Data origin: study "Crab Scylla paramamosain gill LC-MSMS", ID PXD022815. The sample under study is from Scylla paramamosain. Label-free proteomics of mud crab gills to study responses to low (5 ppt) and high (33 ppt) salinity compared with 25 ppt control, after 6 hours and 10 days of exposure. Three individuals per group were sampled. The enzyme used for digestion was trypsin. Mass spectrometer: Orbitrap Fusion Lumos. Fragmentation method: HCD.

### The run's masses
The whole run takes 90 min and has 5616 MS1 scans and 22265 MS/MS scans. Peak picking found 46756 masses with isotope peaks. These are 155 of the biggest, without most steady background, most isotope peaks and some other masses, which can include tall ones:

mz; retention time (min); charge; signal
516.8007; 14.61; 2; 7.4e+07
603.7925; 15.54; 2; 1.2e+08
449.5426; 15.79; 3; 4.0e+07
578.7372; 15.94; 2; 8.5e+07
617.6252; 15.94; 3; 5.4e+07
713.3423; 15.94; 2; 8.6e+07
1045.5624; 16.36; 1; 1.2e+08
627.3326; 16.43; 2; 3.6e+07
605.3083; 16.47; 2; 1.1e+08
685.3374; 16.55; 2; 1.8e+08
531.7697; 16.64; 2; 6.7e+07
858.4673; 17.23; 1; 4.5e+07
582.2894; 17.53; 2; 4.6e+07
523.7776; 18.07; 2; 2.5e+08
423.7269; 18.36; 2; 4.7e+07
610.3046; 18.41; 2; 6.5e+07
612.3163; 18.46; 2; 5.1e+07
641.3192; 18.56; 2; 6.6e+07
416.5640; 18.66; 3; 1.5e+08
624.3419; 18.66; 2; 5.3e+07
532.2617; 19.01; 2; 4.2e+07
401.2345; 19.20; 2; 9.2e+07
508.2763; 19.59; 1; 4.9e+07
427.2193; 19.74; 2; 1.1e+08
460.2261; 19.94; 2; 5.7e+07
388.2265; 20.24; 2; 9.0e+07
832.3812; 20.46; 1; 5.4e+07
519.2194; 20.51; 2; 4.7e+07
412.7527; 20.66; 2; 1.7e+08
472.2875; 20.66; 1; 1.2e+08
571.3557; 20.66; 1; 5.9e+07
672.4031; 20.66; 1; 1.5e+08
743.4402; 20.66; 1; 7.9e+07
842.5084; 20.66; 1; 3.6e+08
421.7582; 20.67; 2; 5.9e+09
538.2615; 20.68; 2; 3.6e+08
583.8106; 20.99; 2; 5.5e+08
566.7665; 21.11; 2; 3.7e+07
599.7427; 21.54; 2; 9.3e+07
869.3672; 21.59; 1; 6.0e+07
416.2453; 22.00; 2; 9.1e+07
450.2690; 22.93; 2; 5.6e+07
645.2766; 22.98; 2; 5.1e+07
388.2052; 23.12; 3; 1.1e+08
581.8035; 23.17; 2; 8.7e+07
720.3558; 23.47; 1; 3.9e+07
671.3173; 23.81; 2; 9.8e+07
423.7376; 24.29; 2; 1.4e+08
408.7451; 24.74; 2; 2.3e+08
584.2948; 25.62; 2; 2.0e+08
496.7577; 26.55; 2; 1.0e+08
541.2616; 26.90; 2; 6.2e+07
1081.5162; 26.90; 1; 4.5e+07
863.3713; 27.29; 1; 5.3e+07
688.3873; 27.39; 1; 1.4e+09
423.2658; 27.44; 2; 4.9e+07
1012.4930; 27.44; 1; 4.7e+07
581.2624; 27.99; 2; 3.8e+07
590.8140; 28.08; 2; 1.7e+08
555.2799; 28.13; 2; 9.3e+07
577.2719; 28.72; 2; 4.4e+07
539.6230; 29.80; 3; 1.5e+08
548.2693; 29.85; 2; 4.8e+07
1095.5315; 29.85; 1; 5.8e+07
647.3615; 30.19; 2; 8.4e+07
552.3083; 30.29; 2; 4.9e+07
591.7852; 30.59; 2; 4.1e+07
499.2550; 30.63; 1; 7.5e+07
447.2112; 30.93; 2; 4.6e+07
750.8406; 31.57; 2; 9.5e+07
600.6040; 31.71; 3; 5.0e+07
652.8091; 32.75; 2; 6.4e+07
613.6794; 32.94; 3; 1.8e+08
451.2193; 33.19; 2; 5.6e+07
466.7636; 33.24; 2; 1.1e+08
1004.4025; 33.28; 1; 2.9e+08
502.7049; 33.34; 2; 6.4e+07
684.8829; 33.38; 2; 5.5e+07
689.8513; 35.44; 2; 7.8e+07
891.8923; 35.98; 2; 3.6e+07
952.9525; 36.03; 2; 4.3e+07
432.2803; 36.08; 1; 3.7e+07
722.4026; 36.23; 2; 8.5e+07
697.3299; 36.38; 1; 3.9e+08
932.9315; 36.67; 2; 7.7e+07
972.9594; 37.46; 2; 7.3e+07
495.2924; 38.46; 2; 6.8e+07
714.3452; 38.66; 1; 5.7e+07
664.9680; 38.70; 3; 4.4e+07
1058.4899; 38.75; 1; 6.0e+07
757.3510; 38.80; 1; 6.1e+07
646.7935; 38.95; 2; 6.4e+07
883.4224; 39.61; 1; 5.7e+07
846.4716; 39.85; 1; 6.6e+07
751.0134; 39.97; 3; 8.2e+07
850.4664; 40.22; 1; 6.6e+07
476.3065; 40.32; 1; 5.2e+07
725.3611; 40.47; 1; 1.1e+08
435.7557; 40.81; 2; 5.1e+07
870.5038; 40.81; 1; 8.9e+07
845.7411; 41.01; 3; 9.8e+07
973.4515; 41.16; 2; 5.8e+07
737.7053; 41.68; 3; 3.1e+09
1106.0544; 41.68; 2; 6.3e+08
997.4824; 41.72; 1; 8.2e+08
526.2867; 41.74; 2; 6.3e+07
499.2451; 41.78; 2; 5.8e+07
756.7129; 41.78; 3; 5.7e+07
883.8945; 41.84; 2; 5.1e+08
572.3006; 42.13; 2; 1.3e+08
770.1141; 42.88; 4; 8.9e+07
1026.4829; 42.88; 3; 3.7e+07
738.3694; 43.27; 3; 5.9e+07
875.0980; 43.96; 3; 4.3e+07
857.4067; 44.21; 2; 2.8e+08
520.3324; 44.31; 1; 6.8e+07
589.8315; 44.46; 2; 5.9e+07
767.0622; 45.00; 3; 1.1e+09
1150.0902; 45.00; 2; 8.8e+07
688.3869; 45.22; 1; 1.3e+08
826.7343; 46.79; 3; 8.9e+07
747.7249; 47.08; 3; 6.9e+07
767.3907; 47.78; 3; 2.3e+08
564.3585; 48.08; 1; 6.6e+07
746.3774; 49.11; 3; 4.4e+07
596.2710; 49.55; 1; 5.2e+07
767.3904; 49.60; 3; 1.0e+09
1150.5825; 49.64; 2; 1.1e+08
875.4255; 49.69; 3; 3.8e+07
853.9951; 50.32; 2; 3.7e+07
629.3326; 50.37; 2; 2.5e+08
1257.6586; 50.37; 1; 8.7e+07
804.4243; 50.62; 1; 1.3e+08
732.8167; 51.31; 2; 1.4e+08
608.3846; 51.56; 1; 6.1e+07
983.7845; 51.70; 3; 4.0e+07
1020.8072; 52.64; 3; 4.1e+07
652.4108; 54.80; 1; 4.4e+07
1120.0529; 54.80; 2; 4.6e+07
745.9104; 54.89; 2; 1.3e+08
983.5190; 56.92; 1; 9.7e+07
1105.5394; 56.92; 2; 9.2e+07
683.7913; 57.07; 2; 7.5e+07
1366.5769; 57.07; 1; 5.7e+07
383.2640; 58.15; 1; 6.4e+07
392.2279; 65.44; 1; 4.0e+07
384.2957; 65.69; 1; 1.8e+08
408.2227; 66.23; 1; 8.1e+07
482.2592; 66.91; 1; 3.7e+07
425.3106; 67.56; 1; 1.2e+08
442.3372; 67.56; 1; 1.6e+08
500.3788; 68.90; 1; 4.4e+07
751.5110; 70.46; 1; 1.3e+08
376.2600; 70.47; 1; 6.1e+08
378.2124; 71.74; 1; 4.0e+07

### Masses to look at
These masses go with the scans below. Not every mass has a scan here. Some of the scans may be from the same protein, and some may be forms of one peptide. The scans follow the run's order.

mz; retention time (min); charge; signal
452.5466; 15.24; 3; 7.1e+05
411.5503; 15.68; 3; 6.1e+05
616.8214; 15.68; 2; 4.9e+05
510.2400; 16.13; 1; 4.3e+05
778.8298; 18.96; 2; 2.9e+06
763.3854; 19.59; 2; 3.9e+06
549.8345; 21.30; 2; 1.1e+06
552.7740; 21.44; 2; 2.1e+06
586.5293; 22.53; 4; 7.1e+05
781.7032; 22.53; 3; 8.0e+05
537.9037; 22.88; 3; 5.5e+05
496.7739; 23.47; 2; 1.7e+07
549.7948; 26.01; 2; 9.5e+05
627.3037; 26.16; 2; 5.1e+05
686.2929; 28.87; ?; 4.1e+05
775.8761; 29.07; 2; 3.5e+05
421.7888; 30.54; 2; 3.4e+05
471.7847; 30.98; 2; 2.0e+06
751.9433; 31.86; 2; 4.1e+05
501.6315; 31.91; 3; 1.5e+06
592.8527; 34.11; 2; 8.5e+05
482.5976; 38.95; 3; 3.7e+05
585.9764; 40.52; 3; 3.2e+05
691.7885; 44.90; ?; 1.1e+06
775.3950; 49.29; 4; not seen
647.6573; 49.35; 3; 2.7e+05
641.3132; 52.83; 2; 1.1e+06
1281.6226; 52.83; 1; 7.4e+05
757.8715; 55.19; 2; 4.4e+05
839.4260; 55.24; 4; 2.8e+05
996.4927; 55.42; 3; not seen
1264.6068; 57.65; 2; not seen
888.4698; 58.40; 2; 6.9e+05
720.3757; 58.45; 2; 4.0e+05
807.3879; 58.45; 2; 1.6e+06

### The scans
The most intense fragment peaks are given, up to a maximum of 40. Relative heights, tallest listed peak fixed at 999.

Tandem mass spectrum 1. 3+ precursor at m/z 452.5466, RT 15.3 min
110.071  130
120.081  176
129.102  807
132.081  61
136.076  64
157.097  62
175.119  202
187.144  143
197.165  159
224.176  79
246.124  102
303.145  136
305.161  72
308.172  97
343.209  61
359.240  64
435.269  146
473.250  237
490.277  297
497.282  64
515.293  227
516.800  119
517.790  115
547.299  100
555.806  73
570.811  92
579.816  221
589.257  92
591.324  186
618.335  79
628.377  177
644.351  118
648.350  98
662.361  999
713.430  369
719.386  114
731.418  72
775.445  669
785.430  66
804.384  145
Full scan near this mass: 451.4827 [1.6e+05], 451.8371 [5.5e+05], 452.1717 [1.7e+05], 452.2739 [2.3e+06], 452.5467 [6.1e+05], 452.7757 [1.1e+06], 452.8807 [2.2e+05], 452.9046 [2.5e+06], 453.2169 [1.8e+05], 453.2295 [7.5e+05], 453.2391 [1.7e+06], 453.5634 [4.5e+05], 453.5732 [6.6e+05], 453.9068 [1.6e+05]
Match: no peptide assigned

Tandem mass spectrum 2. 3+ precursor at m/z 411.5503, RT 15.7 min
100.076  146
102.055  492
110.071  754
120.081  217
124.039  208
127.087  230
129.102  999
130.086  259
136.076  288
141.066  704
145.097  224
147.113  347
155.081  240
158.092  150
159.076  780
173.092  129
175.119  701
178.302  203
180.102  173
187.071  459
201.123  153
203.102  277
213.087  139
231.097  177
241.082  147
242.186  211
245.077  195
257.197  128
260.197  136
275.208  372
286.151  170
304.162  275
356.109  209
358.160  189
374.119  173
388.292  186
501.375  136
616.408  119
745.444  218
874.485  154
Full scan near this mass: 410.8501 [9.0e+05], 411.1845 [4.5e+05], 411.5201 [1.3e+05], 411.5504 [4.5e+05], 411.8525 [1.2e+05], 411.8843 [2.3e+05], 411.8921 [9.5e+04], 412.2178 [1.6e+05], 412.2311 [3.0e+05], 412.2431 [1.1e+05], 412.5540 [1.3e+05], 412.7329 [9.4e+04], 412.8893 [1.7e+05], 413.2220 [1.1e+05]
Match: GEATEEDLLKK (high)
Ions assigned:
129.102,y1-H2O+
159.076,a2+
102.055,E immonium
187.071,b2+
275.208,y2+
147.113,y1+
130.086,y1-NH3+
745.444,y6+
356.109,internal EED-H2O
358.160,internal EDL
388.292,y3+
374.119,internal EED
874.485,y7+
501.375,y4+
257.197,y2-H2O+
616.408,y5+

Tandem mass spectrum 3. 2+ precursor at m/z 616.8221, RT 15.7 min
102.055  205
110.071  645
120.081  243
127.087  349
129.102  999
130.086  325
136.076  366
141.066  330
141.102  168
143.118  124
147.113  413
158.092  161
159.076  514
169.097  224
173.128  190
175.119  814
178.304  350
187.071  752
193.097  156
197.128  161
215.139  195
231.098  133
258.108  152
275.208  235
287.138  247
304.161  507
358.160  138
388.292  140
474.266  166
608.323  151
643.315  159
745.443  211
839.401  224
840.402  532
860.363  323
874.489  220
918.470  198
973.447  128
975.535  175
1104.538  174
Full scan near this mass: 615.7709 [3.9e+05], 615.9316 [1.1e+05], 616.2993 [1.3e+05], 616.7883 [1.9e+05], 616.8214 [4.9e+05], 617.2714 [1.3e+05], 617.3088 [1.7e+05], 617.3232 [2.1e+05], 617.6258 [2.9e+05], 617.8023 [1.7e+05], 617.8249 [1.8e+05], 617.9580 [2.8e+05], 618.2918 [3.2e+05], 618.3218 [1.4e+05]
Match: no reliable match

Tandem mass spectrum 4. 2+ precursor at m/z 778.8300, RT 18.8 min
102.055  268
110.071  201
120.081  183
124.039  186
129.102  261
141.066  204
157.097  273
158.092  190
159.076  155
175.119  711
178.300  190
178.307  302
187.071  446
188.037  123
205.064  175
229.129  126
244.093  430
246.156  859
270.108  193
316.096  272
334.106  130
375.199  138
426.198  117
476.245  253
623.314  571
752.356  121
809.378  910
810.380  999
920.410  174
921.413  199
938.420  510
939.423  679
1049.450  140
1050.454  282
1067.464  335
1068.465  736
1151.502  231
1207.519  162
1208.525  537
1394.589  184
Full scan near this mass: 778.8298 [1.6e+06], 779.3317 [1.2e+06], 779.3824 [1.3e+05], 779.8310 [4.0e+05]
Match: VGEGM(+15.99)EEGEFTEAR (high)
Ions assigned:
809.378,y7+
246.156,y2+
175.119,y1+
623.314,y5+
938.420,y8+
187.071,internal GE
244.093,internal GEG
1067.464,y9+
157.097,b2+
316.096,internal EGM(+15.99)-H2O
102.055,E immonium
129.102,a2+
476.245,y4+
921.413,y8-H2O+ isotope
158.092,y1-NH3+
120.081,F immonium
205.064,internal GM(+15.99)
920.410,y8-H2O+
1207.519,y11-CH4SO+
159.076,internal GE-CO
1049.450,y9-H2O+
375.199,y3+
334.106,internal EGM(+15.99)
229.129,y2-NH3+
752.356,y6+
426.198,b5-CH4SO+

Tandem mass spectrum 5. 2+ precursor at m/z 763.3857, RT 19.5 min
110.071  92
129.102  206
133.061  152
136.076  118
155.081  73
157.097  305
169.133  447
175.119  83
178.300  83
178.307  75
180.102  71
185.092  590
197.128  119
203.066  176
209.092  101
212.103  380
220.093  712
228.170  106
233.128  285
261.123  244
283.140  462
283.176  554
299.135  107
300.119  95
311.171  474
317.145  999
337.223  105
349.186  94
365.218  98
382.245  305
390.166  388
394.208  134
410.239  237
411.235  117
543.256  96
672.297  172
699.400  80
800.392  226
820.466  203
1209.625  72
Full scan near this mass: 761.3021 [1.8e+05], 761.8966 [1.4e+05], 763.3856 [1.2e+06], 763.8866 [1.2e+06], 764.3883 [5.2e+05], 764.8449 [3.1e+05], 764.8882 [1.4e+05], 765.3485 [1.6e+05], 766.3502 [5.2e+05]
Match: GGPVVKPGQPYEPSN (high)
Ions assigned:
317.145,y3+
220.093,y2+
283.176,a4+
311.171,b4+
283.140,internal PGQ
390.166,internal PYE
212.103,b3+
382.245,a5+
410.239,b5+
820.466,b9+
203.066,y2-NH3+
672.297,internal PGQPYE
133.061,y1+
136.076,Y immonium
411.235,internal KPGQ
299.135,y3-H2O+
543.256,internal PGQPY
300.119,y3-NH3+
1209.625,b12+

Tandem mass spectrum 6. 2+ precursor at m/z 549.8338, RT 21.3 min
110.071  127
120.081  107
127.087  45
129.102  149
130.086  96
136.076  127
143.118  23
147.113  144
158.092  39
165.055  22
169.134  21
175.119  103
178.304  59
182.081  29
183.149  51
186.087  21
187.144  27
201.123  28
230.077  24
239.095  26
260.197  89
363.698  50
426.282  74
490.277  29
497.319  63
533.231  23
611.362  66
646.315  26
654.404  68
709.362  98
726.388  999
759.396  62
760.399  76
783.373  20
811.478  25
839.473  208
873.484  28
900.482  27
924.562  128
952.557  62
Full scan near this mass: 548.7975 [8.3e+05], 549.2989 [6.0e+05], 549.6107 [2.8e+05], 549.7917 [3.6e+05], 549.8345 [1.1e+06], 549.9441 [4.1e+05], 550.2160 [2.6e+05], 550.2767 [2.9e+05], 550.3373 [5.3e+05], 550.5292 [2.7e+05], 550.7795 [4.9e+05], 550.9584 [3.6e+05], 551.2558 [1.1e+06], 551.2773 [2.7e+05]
Match: RVGIANDILK (high)
Ions assigned:
726.388,b7+
839.473,b8+
129.102,y1-H2O+
147.113,y1+
924.562,a9+
709.362,b7-NH3+
130.086,y1-NH3+
260.197,y2+
426.282,b4+
611.362,b6+
497.319,b5+
952.557,b9+
363.698,b7++
158.092,internal AN-CO
811.478,a8+
230.077,internal ND
186.087,internal AN

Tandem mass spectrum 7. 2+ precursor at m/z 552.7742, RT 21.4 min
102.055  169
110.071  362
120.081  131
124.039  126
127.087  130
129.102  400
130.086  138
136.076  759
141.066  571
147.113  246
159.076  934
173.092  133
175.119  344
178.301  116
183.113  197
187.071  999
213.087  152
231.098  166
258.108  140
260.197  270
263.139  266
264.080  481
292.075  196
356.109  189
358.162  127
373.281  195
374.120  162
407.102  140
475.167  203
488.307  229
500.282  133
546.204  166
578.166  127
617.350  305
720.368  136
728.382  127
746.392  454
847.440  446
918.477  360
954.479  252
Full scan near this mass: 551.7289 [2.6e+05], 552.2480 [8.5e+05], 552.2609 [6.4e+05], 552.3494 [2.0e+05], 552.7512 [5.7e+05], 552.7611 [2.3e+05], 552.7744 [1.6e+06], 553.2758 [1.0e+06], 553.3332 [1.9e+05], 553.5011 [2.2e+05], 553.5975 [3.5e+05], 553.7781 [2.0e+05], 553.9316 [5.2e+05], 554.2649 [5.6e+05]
Against scan 2, this peptide measures about 128.10 Da lighter. The peaks in common include scan 2's b2+ and y1+. Shifted by that mass: that scan's y3+ to 260.197 (y2+ here), y4+ to 373.281 (y3+ here), y5+ to 488.307 (y4+ here), y6+ to 617.350 (y5+ here), y7+ to 746.392 (y6+ here).
Match: GEATEEDLLK (high)
Ions assigned:
187.071,b2+
159.076,a2+
746.392,y6+
847.440,y7+
129.102,y1-H2O+
918.477,y8+
617.350,y5+
260.197,y2+
147.113,y1+
488.307,y4+
475.167,internal TEED
373.281,y3+
356.109,internal EED-H2O
102.055,E immonium
231.098,internal TE
374.120,internal EED
213.087,internal TE-H2O
258.108,b3+
130.086,y1-NH3+
173.092,internal AT
358.162,internal EDL
728.382,y6-H2O+

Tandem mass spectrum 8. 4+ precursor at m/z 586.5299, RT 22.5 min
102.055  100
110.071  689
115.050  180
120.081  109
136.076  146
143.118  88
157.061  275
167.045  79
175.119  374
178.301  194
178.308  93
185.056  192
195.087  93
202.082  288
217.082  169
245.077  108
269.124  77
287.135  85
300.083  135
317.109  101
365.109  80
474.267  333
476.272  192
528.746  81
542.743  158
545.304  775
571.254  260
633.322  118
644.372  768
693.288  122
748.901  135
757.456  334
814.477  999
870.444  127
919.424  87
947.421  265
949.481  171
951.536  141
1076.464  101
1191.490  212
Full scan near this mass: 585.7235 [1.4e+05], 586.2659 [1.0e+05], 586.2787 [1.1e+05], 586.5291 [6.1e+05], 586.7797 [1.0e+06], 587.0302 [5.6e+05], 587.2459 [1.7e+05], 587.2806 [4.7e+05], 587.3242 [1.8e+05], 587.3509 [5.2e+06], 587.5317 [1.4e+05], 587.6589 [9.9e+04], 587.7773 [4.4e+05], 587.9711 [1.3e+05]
Match: SNDEGTQDRPYEHGLVAGIER (high)
Ions assigned:
814.477,y8+
545.304,y5+
644.372,y6+
110.071,H immonium
175.119,y1+
757.456,y7+
474.267,y4+
202.082,b2+
476.272,y9++
185.056,b2-NH3+
949.481,y17++
217.082,internal DE-CO
136.076,Y immonium
951.536,y9+
748.901,y13++
300.083,b3-NH3+
870.444,y15++
633.322,y17+++
245.077,internal DE
317.109,b3+
102.055,E immonium
195.087,internal HG
287.135,y2-NH3+

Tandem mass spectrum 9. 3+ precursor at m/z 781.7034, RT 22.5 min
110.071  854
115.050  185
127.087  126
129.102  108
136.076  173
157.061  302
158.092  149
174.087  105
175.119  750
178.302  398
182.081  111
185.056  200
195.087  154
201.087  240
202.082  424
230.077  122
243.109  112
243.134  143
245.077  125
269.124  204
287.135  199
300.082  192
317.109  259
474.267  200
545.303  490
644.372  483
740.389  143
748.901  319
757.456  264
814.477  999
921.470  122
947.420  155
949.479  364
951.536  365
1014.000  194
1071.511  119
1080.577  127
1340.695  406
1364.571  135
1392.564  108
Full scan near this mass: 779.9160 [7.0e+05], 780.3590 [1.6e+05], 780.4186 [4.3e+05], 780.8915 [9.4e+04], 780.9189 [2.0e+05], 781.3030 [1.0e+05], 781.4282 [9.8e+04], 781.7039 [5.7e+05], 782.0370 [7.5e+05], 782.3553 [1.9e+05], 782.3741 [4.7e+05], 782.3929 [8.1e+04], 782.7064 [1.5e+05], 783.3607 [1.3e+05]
The same neutral mass as scan 8, in a different charge state and at about the same time. Shared peaks include scan 8's y4+, y5+, y6+, y7+, y8+, y9+, y13++ and y17++.
Match: SNDEGTQDRPYEHGLVAGIER (high)
Ions assigned:
814.477,y8+
110.071,H immonium
175.119,y1+
545.303,y5+
644.372,y6+
202.082,b2+
1340.695,y12+
951.536,y9+
949.479,y17++
748.901,y13++
757.456,y7+
317.109,b3+
474.267,y4+
185.056,b2-NH3+
287.135,y2-NH3+
1014.000,y18++
300.082,b3-NH3+
136.076,Y immonium
195.087,internal HG
158.092,y1-NH3+
740.389,y13-NH3++
243.134,internal IE
1364.571,a12+
1080.577,y10+
245.077,internal DE
230.077,internal ND
1071.511,y19++
1392.564,b12+
174.087,a2+

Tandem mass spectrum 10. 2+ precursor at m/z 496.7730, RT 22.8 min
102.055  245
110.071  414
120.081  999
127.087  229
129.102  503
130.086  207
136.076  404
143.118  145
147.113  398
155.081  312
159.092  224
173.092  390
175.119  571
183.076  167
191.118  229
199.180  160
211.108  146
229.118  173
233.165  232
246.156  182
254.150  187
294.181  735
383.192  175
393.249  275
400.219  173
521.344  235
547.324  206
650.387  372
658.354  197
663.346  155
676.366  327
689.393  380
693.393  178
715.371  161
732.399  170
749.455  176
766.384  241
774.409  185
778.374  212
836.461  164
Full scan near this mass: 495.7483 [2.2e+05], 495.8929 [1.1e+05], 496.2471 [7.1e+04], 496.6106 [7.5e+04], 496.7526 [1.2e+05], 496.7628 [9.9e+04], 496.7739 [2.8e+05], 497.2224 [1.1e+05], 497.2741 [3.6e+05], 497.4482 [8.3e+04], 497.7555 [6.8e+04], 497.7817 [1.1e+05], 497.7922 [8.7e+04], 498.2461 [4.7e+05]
Match: no peptide assigned

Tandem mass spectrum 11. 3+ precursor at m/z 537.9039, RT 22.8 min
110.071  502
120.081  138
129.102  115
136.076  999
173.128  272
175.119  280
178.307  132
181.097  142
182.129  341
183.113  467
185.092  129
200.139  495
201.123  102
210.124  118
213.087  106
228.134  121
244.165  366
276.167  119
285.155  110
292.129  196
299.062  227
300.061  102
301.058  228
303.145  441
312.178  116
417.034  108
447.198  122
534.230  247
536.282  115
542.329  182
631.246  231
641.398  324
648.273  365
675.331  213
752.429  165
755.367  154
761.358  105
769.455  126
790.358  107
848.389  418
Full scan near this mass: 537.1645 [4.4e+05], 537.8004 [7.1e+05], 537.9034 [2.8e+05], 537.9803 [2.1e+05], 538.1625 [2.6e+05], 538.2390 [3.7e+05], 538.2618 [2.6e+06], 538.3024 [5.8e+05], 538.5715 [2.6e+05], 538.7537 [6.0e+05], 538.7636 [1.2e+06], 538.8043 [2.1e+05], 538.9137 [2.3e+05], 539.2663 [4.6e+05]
Match: DPYYPWDHPEHR (fairly high)
Ions assigned:
136.076,Y immonium
110.071,H immonium
175.119,y1+
675.331,y5+
185.092,a2+
312.178,y2+
790.358,y6+
213.087,b2+

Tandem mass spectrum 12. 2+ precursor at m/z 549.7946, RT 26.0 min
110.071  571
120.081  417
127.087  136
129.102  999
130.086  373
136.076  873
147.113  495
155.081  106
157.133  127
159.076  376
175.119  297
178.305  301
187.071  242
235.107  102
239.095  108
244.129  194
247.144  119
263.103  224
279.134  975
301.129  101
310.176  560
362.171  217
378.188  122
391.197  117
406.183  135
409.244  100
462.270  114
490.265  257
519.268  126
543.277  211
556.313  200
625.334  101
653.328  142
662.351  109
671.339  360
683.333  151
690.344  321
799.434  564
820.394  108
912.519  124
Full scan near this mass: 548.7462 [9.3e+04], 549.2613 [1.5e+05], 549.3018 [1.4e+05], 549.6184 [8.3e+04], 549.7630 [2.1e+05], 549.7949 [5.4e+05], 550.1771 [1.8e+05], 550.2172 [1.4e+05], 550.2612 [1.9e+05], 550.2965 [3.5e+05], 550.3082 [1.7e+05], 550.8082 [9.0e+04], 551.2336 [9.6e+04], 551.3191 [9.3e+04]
Match: DAIKDFVYK (high)
Ions assigned:
129.102,y1-H2O+
136.076,Y immonium
799.434,y6+
310.176,y2+
147.113,y1+
120.081,F immonium
159.076,a2+
130.086,y1-NH3+
671.339,y5+
690.344,b6+
490.265,internal KDFV
187.071,b2+
263.103,internal DF
362.171,internal DFV
543.277,b5+
556.313,y4+
244.129,internal KD
653.328,y5-H2O+
912.519,y7+
247.144,internal FV
391.197,internal KDF
662.351,a6+
235.107,internal DF-CO
409.244,y3+

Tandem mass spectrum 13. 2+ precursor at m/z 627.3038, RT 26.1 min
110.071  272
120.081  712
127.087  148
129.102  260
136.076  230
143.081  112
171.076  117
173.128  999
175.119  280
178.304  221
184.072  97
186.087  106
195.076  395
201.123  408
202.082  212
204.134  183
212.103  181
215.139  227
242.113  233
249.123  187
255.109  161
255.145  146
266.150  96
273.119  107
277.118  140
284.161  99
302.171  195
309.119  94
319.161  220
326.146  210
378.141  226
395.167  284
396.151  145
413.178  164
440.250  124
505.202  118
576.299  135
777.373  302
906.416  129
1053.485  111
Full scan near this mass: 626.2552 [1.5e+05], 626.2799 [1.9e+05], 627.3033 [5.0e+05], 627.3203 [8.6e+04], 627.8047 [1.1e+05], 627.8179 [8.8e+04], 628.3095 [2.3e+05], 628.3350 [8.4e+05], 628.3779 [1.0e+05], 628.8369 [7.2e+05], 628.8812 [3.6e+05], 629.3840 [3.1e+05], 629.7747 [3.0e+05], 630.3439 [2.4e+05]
Match: SLFESNGSIDGK (high)
Ions assigned:
173.128,a2+
120.081,F immonium
201.123,b2+
777.373,y8+
129.102,y1-H2O+
319.161,y3+
204.134,y2+
576.299,y6+
906.416,y9+
1053.485,y10+

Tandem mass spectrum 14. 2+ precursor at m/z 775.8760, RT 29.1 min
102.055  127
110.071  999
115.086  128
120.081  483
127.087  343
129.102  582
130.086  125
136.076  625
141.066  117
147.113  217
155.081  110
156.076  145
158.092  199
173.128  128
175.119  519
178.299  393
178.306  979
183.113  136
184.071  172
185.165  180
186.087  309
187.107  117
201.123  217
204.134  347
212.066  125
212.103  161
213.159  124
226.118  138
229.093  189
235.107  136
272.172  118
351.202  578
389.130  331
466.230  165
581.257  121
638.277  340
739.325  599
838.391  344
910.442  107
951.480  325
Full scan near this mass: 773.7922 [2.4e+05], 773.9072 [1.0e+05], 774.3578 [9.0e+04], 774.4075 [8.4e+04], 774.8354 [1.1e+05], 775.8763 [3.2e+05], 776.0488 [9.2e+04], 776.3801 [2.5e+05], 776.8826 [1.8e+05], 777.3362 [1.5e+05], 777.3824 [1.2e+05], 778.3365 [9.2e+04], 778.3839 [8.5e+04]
Match: ANNNSVLVTGDDFGK (high)
Ions assigned:
739.325,y7+
129.102,y1-H2O+
351.202,y3+
120.081,F immonium
204.134,y2+
838.391,y8+
638.277,y6+
389.130,internal TGDD
951.480,y9+
186.087,b2+
147.113,y1+
158.092,a2+
466.230,y4+
130.086,y1-NH3+
581.257,y5+
187.107,y2-NH3+

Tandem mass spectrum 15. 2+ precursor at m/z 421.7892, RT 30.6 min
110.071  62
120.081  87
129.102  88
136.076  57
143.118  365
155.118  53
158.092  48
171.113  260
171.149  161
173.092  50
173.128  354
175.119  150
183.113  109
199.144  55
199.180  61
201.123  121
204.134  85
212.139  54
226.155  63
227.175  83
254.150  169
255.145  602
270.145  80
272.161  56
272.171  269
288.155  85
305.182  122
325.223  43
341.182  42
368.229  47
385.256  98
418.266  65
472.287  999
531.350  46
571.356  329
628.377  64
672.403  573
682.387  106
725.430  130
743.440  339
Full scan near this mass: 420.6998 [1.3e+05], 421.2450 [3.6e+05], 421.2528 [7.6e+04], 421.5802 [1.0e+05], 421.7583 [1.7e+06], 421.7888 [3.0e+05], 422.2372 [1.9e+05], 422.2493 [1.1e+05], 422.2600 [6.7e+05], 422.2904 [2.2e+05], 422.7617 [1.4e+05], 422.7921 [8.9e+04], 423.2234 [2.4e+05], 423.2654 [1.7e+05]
Match: VVILLTGK (fairly high)
Ions assigned:
171.149,a2+
305.182,y3+
201.123,y4-NH3++
129.102,y1-H2O+
288.155,y3-NH3+
204.134,y2+
418.266,y4+
199.144,b2+
531.350,y5+
Another precursor seems to contribute: VATVSLPR/2 at m/z 421.76, with b2+ 171.113, y1+ 175.119, b3+ 272.161, y2+ 272.171, y3+ 385.256, y4+ 472.287, y5+ 571.356, y6+ 672.403, y7+ 743.440

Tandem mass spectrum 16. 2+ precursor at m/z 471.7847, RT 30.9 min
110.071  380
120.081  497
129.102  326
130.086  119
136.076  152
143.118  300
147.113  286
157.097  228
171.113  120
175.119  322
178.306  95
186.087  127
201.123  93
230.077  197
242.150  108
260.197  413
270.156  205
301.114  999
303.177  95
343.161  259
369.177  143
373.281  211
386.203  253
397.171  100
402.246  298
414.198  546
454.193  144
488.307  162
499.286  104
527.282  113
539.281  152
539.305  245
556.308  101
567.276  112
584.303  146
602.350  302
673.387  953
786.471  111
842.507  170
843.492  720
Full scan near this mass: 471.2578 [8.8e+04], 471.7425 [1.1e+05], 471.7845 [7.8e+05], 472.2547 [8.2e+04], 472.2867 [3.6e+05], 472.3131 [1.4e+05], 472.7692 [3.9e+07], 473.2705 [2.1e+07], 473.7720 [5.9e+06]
Match: VGIANDILK (high)
Ions assigned:
301.114,internal AND
673.387,y6+
843.492,y8+
414.198,internal IAND
260.197,y2+
129.102,a2+
602.350,y5+
147.113,y1+
343.161,internal NDI
157.097,b2+
373.281,y3+
488.307,y4+
130.086,y1-NH3+
786.471,y7+
242.150,internal GIA

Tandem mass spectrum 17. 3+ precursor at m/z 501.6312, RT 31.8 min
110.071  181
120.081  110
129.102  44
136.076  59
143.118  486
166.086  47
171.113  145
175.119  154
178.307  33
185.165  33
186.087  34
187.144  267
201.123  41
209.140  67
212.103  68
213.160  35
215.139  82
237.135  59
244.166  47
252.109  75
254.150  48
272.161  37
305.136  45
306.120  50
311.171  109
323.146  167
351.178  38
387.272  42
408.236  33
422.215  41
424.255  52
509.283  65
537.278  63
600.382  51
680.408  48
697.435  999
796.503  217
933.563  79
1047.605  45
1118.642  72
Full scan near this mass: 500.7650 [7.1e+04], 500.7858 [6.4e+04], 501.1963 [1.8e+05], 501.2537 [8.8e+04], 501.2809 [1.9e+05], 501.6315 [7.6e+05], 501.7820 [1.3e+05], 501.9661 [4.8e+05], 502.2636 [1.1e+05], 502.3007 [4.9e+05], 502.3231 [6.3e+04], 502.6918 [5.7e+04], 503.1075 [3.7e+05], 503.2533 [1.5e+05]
Match: AVTIANHVPNVLVR (high)
Ions assigned:
697.435,y6+
143.118,a2+
187.144,internal TI-CO
796.503,y7+
110.071,H immonium
323.146,internal ANH
175.119,y1+
171.113,b2+
311.171,internal VPN
215.139,internal TI
933.563,y8+
252.109,internal NH
1118.642,y10+
212.103,internal PN
209.140,internal HV-CO
509.283,b10++
237.135,internal HV
424.255,internal PNVL
600.382,y5+
680.408,y6-NH3+
254.150,b3-H2O+
244.166,a3+
1047.605,y9+
387.272,y3+
201.123,internal VT
422.215,internal ANHV
351.178,internal NHV
272.161,b3+
213.160,internal VL
186.087,internal AN
185.165,internal VL-CO

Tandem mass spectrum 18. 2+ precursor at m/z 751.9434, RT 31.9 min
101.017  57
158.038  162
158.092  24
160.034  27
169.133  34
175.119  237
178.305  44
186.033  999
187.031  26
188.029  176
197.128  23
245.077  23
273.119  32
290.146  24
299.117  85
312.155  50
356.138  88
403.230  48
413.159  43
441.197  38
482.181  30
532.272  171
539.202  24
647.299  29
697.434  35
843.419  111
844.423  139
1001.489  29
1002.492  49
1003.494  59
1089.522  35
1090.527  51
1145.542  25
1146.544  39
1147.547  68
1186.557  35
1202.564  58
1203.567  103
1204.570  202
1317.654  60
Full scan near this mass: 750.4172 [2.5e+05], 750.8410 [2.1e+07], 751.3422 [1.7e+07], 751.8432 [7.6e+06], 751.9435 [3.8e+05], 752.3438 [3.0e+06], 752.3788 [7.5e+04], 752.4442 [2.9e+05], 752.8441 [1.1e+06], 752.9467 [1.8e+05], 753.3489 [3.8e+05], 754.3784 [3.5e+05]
Match: AVTIANHVPNVLVR (low)
Ions assigned:
175.119,y1+
697.434,y6+
158.092,y1-NH3+

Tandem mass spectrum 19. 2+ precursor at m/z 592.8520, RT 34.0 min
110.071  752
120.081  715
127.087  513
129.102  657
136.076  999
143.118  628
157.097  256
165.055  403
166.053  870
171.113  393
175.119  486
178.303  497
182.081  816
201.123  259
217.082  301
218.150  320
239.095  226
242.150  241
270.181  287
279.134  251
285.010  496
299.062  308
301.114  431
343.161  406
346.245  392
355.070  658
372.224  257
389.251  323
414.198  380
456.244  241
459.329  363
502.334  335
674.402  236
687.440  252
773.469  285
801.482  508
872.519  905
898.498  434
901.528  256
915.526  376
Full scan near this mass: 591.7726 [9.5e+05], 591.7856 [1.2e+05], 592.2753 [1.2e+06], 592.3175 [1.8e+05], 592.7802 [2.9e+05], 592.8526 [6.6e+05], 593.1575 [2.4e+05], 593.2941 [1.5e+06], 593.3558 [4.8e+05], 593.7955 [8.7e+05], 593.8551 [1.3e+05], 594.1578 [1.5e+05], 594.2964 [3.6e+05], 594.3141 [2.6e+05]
Match: none found

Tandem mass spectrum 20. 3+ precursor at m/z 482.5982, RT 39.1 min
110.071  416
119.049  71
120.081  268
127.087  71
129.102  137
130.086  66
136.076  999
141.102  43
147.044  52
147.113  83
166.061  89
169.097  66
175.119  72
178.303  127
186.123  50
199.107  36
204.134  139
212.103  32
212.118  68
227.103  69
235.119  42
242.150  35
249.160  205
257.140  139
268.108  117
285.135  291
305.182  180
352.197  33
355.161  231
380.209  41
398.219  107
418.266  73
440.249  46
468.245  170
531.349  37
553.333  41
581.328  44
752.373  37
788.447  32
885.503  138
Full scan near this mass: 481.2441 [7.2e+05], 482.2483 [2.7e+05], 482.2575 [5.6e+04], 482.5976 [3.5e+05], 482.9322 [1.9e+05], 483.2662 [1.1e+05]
Match: YLFHPEQLITGK (high)
Ions assigned:
136.076,Y immonium
110.071,H immonium
285.135,internal FH
120.081,F immonium
355.161,internal PEQ
249.160,a2+
305.182,y3+
468.245,internal PEQL
204.134,y2+
257.140,internal FH-CO
885.503,y8+
129.102,y1-H2O+
398.219,internal LFH
147.113,y1+
418.266,y4+
227.103,internal PE
130.086,y1-NH3+
186.123,y2-H2O+
581.328,internal PEQLI
235.119,internal HP
531.349,y5+
199.107,internal PE-CO
242.150,internal QL
788.447,y7+

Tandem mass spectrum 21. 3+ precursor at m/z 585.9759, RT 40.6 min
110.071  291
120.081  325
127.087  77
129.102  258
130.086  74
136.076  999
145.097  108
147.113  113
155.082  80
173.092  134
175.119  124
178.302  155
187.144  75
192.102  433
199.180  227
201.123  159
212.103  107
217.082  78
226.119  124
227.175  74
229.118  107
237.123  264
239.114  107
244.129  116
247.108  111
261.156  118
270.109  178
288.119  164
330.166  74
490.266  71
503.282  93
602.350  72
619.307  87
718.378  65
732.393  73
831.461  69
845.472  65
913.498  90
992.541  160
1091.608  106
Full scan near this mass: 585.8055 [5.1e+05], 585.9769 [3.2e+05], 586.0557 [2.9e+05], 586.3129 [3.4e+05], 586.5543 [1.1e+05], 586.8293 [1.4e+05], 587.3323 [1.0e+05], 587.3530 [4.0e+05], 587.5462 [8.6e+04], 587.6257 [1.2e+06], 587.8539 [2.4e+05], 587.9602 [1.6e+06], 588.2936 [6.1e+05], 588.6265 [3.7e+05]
Match: YTATDIVFDKVEINK (high)
Ions assigned:
136.076,Y immonium
120.081,F immonium
237.123,a2+
129.102,y1-H2O+
270.109,internal ATD-H2O
288.119,internal ATD
992.541,y8+
201.123,internal DI-CO
173.092,internal TA
261.156,y2+
244.129,y2-NH3+
147.113,y1+
247.108,b2-H2O+
145.097,internal TA-CO
229.118,internal DI
1091.608,y9+
503.282,y4+
155.082,internal TA-H2O
217.082,internal TD
130.086,y1-NH3+
330.166,internal TDI
602.350,y5+
490.266,internal VFDK
845.472,y7+

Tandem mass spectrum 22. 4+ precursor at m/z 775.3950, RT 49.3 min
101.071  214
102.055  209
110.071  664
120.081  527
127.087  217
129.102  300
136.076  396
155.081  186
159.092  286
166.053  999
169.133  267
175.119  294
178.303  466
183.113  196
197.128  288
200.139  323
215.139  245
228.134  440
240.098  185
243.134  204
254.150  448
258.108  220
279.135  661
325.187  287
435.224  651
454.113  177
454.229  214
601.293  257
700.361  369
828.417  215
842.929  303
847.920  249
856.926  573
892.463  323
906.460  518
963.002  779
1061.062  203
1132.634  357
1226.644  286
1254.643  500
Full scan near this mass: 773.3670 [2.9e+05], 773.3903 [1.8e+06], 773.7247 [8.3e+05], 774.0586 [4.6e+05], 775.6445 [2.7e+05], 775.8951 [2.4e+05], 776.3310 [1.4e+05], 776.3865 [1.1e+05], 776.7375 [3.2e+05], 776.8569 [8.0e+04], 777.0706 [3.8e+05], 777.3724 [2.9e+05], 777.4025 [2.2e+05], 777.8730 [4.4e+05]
Match: TRDEVVQQGQLPHSHVLPVQELEEALM(+15.99) (fairly high)
Ions assigned:
166.053,y1+
963.002,b17++
110.071,H immonium
279.135,y2+
856.926,b15++
906.460,b16++
1254.643,b11+
228.134,internal VQ
700.361,b6+
200.139,internal VQ-CO
197.128,internal PV
325.187,internal PVQ
1226.644,a11+
169.133,internal PV-CO
601.293,b5+
847.920,b15-H2O++
215.139,y2-CH4SO+
258.108,internal QE
828.417,b7+
101.071,Q immonium
454.229,internal PVQE
102.055,E immonium
243.134,internal EL
1061.062,b19++
240.098,internal QE-H2O

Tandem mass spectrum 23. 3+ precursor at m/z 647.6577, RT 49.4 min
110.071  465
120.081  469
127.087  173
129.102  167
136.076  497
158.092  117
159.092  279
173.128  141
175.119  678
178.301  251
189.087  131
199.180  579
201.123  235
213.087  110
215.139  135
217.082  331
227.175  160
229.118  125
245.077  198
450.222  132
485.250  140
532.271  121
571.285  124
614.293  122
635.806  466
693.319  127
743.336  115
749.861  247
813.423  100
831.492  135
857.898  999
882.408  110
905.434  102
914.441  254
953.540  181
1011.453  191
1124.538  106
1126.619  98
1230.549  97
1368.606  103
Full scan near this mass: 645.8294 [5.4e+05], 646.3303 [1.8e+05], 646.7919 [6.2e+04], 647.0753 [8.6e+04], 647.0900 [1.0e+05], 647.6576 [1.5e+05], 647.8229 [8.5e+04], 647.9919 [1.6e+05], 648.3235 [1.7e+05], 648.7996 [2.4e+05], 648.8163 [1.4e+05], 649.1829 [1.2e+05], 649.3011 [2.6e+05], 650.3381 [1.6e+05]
Match: ILSELDELEREEFYR (high)
Ions assigned:
857.898,y13++
175.119,y1+
199.180,a2+
136.076,Y immonium
120.081,F immonium
635.806,y9++
217.082,internal SE
914.441,y14++
749.861,y11++
201.123,internal LS
245.077,internal DE
1011.453,y7-NH3+
227.175,b2+
173.128,internal LS-CO
485.250,y3+
450.222,y6++
189.087,internal SE-CO
693.319,y10++
229.118,internal LD
571.285,y8++
614.293,y4+
158.092,y1-NH3+
743.336,y5+
882.408,y6-NH3+
1124.538,y8-NH3+
1368.606,y10-NH3+
905.434,y14-H2O++

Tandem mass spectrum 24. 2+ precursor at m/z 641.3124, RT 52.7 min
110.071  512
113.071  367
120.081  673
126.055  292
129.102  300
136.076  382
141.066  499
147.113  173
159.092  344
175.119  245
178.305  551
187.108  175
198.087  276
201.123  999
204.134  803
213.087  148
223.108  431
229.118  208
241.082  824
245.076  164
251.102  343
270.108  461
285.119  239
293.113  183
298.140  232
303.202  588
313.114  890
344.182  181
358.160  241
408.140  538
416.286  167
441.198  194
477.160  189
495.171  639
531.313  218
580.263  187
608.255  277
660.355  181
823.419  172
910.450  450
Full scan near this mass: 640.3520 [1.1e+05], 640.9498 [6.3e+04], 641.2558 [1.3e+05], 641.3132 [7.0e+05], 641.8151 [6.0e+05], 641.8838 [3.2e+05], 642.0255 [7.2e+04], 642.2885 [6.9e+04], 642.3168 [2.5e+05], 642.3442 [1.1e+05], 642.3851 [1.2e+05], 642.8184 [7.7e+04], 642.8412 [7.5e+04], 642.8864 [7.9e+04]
Match: (+42.01)-TDISYEDLVGK (high)
Ions assigned:
241.082,b2-H2O+
204.134,y2+
495.171,internal SYED
303.202,y3+
408.140,internal YED
910.450,y8+
136.076,Y immonium
129.102,y1-H2O+
358.160,internal EDL
531.313,y5+
441.198,b4-H2O+
344.182,a3+
660.355,y6+
187.108,y2-NH3+
147.113,y1+
823.419,y7+
416.286,y4+

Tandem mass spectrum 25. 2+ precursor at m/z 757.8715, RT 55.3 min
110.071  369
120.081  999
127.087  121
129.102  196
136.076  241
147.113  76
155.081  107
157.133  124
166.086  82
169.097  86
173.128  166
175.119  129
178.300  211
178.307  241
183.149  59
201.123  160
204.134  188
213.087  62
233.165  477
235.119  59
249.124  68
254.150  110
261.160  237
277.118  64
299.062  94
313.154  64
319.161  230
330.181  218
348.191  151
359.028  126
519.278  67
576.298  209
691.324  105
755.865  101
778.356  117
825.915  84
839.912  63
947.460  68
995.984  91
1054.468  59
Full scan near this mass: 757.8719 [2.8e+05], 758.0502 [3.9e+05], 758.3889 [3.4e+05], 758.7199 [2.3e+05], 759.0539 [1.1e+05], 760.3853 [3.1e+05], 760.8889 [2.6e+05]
Compared with scan 13, this peptide measures about 261.14 Da heavier. The peaks in common include scan 13's y2+, y3+ and y6+.
Match: FLSLFESN(+0.98)GSIDGK (high)
Ions assigned:
120.081,F immonium
233.165,a2+
261.160,b2+
319.161,y3+
330.181,b3-H2O+
576.298,y6+
129.102,y1-H2O+
204.134,y2+
173.128,internal LS-CO
201.123,internal LS
348.191,b3+
778.356,y8+
691.324,y7+
147.113,y1+
249.124,internal FE-CO
519.278,y5+
277.118,internal FE
1054.468,y10+

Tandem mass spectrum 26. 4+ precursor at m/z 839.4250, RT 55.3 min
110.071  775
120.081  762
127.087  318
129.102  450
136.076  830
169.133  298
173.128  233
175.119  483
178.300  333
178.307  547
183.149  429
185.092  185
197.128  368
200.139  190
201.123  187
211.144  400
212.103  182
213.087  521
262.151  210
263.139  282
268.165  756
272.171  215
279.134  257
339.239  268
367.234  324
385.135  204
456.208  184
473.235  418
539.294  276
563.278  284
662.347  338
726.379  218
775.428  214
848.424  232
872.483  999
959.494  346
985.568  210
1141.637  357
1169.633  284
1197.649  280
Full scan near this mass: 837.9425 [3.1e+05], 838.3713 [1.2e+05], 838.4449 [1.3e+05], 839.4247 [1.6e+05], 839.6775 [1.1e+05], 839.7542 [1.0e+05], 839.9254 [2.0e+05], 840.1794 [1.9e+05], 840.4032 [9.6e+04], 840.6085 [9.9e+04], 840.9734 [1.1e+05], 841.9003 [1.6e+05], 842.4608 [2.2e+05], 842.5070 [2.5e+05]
Match: GLRPDEYKPIPDDGLGVGDYPDLPLVTAESR (fairly high)
Ions assigned:
872.483,y8+
136.076,Y immonium
175.119,y1+
1141.637,a10+
959.494,b8+
662.347,y6+
563.278,y5+
1169.633,b10+
1197.649,y11+
539.294,b5+
339.239,internal KPI
775.428,y7+
262.151,y2+
985.568,y9+
385.135,internal PDDG

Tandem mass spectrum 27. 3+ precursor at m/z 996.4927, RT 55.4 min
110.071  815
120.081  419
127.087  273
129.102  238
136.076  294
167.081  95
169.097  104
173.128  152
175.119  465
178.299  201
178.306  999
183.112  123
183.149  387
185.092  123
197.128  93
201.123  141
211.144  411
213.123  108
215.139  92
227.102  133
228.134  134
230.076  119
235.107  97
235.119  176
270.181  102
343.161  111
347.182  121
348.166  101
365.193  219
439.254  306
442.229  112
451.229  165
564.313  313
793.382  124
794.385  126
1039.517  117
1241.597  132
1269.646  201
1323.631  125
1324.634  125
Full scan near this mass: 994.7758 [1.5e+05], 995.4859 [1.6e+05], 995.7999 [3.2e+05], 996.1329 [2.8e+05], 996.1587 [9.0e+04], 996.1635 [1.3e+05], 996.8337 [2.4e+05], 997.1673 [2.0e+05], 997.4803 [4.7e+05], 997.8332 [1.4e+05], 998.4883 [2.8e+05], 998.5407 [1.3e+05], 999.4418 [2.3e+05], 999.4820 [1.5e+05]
Match: unknown

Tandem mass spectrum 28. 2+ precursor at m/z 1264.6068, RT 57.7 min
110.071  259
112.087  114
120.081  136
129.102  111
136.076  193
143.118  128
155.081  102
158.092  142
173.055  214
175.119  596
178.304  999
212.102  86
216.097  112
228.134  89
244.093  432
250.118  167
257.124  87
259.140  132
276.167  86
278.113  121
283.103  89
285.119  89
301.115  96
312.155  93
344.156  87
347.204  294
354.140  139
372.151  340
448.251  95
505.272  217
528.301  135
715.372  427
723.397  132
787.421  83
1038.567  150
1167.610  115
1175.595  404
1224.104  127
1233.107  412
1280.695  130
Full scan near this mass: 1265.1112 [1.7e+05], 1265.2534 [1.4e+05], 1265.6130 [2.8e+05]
Match: DGAAGINYEEFLEALRPSM(+15.99)TATR (fairly high)
Ions assigned:
175.119,y1+
244.093,b3+
715.372,y7-CH4SO+
372.151,b5+
347.204,y3+
173.055,b2+
136.076,Y immonium
158.092,y1-NH3+
354.140,b5-H2O+
120.081,F immonium
259.140,y2-NH3+
112.087,R-NH3 immonium
216.097,a3+
448.251,y4+
344.156,a5+
257.124,internal GAAG
276.167,y2+

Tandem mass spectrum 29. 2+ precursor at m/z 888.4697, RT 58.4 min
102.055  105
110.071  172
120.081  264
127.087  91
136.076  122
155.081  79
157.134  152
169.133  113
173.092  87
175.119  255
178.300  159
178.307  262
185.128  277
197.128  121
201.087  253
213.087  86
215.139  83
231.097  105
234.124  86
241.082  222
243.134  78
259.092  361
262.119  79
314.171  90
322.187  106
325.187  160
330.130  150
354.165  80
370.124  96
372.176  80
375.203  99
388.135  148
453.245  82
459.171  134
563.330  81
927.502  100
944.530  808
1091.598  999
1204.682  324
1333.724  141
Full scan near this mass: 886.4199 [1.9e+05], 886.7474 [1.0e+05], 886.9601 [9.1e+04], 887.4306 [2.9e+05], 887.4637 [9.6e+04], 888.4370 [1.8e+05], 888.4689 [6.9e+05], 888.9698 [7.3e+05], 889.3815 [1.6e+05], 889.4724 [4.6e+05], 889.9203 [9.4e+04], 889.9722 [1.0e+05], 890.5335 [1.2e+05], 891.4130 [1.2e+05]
Match: IAEEEIFGPVQQIFR (high)
Ions assigned:
1091.598,y9+
944.530,y8+
259.092,internal EE
1204.682,y10+
185.128,b2+
120.081,F immonium
175.119,y1+
201.087,internal AE
241.082,internal EE-H2O
325.187,internal PVQ
157.134,a2+
330.130,internal AEE
388.135,internal EEE
1333.724,y11+
459.171,internal AEEE
197.128,internal PV
169.133,internal PV-CO
322.187,y2+
102.055,E immonium
231.097,internal EE-CO
927.502,y8-NH3+
370.124,internal EEE-H2O
127.087,internal GP-CO
314.171,b3+
173.092,internal AE-CO
215.139,internal EI-CO
453.245,internal PVQQ
563.330,y4+
354.165,internal EEI-H2O
372.176,internal EEI
155.081,internal GP
243.134,internal EI

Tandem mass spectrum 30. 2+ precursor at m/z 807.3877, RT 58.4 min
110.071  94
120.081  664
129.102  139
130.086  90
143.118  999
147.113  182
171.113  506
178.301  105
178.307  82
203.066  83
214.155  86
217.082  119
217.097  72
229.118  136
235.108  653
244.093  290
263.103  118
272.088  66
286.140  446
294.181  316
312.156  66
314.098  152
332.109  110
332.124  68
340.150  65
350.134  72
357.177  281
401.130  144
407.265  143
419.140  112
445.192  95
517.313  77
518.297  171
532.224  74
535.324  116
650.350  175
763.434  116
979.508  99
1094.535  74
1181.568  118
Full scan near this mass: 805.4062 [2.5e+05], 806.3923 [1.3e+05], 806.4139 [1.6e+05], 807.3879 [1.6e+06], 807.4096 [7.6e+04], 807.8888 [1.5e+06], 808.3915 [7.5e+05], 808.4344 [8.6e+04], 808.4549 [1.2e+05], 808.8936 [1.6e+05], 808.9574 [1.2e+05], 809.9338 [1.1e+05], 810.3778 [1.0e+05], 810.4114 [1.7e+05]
Match: GLDFSDSEIDQLFK (high)
Ions assigned:
143.118,a2+
120.081,F immonium
235.108,internal FS
171.113,b2+
286.140,b3+
294.181,y2+
244.093,internal DQ
357.177,internal IDQ
147.113,y1+
650.350,y5+
518.297,y4-NH3+
314.098,internal DSE-H2O
407.265,y3+
129.102,y1-H2O+
229.118,internal LD
217.082,internal SE
1181.568,y10+
263.103,internal DF
763.434,y6+
535.324,y4+
419.140,internal SDSE
332.109,internal DSE
979.508,y8+
445.192,internal DSEI
130.086,y1-NH3+
203.066,internal SD
517.313,y4-H2O+
1094.535,y9+
217.097,internal FS-H2O
350.134,internal DFS
332.124,internal DFS-H2O

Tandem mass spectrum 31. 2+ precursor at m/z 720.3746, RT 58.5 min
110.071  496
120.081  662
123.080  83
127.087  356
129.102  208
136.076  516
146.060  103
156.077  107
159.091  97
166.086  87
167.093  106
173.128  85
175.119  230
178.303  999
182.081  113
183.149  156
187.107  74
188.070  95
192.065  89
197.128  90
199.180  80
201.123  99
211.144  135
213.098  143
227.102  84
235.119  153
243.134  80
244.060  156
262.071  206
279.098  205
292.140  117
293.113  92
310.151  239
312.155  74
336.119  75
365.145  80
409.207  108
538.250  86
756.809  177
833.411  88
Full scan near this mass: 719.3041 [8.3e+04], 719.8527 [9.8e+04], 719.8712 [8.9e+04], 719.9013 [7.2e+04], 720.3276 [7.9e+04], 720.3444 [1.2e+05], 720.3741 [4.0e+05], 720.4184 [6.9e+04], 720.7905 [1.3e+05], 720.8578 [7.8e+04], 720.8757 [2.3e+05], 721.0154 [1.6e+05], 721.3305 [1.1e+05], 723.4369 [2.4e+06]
Match: not identified

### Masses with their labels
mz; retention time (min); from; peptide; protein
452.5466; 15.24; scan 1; not assigned; -
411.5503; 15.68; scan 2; GEATEEDLLKK; EF-hand domain-containing protein (A0AAW0SU72)
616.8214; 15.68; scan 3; not assigned; -
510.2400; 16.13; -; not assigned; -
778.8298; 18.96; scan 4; VGEGM(+15.99)EEGEFTEAR; Tubulin alpha chain (A0AAW0T2R9)
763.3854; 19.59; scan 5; GGPVVKPGQPYEPSN; Rhodanese domain-containing protein (A0AAW0T782)
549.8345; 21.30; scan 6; RVGIANDILK; Rhodanese domain-containing protein (A0AAW0T782)
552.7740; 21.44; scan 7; GEATEEDLLK; EF-hand domain-containing protein (A0AAW0SU72)
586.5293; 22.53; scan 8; SNDEGTQDRPYEHGLVAGIER; Large ribosomal subunit protein eL27 (A0AAW0UHJ3)
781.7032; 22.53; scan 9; SNDEGTQDRPYEHGLVAGIER; Large ribosomal subunit protein eL27 (A0AAW0UHJ3)
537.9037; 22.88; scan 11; DPYYPWDHPEHR; NADH dehydrogenase [ubiquinone] 1 beta subcomplex subunit 8, mitochondrial (A0AAW0UKL9)
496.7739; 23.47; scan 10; not assigned; -
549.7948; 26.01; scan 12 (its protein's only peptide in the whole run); DAIKDFVYK; ALF2 (A4ZPI9) (rests on one peptide)
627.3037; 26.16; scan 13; SLFESNGSIDGK; EF-hand domain-containing protein (A0AAW0SU72)
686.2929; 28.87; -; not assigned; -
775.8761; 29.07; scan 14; ANNNSVLVTGDDFGK; Echinoderm microtubule-associated protein-like 2 (A0AAW0T9S6)
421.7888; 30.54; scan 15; VVILLTGK; Large ribosomal subunit protein eL27 (A0AAW0UHJ3)
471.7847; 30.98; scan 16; VGIANDILK; Rhodanese domain-containing protein (A0AAW0T782)
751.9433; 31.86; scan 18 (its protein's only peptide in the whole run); AVTIANHVPNVLVR (uncertain); Uncharacterized protein (A0AAW0SUL1), if the peptide is right (rests on one peptide)
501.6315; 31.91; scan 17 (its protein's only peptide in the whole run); AVTIANHVPNVLVR; Uncharacterized protein (A0AAW0SUL1) (rests on one peptide)
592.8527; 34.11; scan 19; not assigned; -
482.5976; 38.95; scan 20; YLFHPEQLITGK; a variant or close relative of Tubulin alpha chain (A0AAW0T2R9)
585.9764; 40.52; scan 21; YTATDIVFDKVEINK; Large ribosomal subunit protein eL27 (A0AAW0UHJ3)
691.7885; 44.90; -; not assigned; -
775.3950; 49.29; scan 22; TRDEVVQQGQLPHSHVLPVQELEEALM(+15.99); Rhodanese domain-containing protein (A0AAW0T782)
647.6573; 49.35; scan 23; ILSELDELEREEFYR; V-type proton ATPase subunit D (A0AAW0SSM8)
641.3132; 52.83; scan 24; (+42.01)-TDISYEDLVGK; Rhodanese domain-containing protein (A0AAW0T782)
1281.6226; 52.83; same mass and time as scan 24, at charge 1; (+42.01)-TDISYEDLVGK; Rhodanese domain-containing protein (A0AAW0T782)
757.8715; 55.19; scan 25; FLSLFESN(+0.98)GSIDGK; EF-hand domain-containing protein (A0AAW0SU72)
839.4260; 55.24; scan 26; GLRPDEYKPIPDDGLGVGDYPDLPLVTAESR; NADH dehydrogenase [ubiquinone] 1 beta subcomplex subunit 8, mitochondrial (A0AAW0UKL9)
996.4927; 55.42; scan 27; not assigned; -
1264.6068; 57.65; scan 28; DGAAGINYEEFLEALRPSM(+15.99)TATR; EF-hand domain-containing protein (A0AAW0SU72)
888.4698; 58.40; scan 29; IAEEEIFGPVQQIFR; aldehyde dehydrogenase (NAD(+)) (A0AAW0SVM7)
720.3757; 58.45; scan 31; not assigned; -
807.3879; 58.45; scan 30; GLDFSDSEIDQLFK; EF-hand domain-containing protein (A0AAW0SU72)

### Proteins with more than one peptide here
- Scans 2, 7, 13, 25, 28 and 30: 6 peptides of EF-hand domain-containing protein (O3P69_014047, A0AAW0SU72). These scans cover residues 107-120, 125-147 and 186-210 of its 243 residues.
- Scans 4 and 20: 2 peptides of Tubulin alpha chain (O3P69_015152, A0AAW0T2R9) or of its close relatives.
- Scans 5, 6, 16, 22 and 24: 5 peptides of Rhodanese domain-containing protein (O3P69_019062, A0AAW0T782). These scans cover residues 2-12, 23-49, 80-89 and 110-124 of its 124 residues.
- Scans 8, 9, 15 and 21: 3 peptides of Large ribosomal subunit protein eL27 (O3P69_004447, A0AAW0UHJ3). These scans cover residues 10-17, 28-48 and 85-99 of its 137 residues.
- Scans 11 and 26: 2 peptides of NADH dehydrogenase [ubiquinone] 1 beta subcomplex subunit 8, mitochondrial (O3P69_003126, A0AAW0UKL9). These scans cover residues 53-95 of its 173 residues.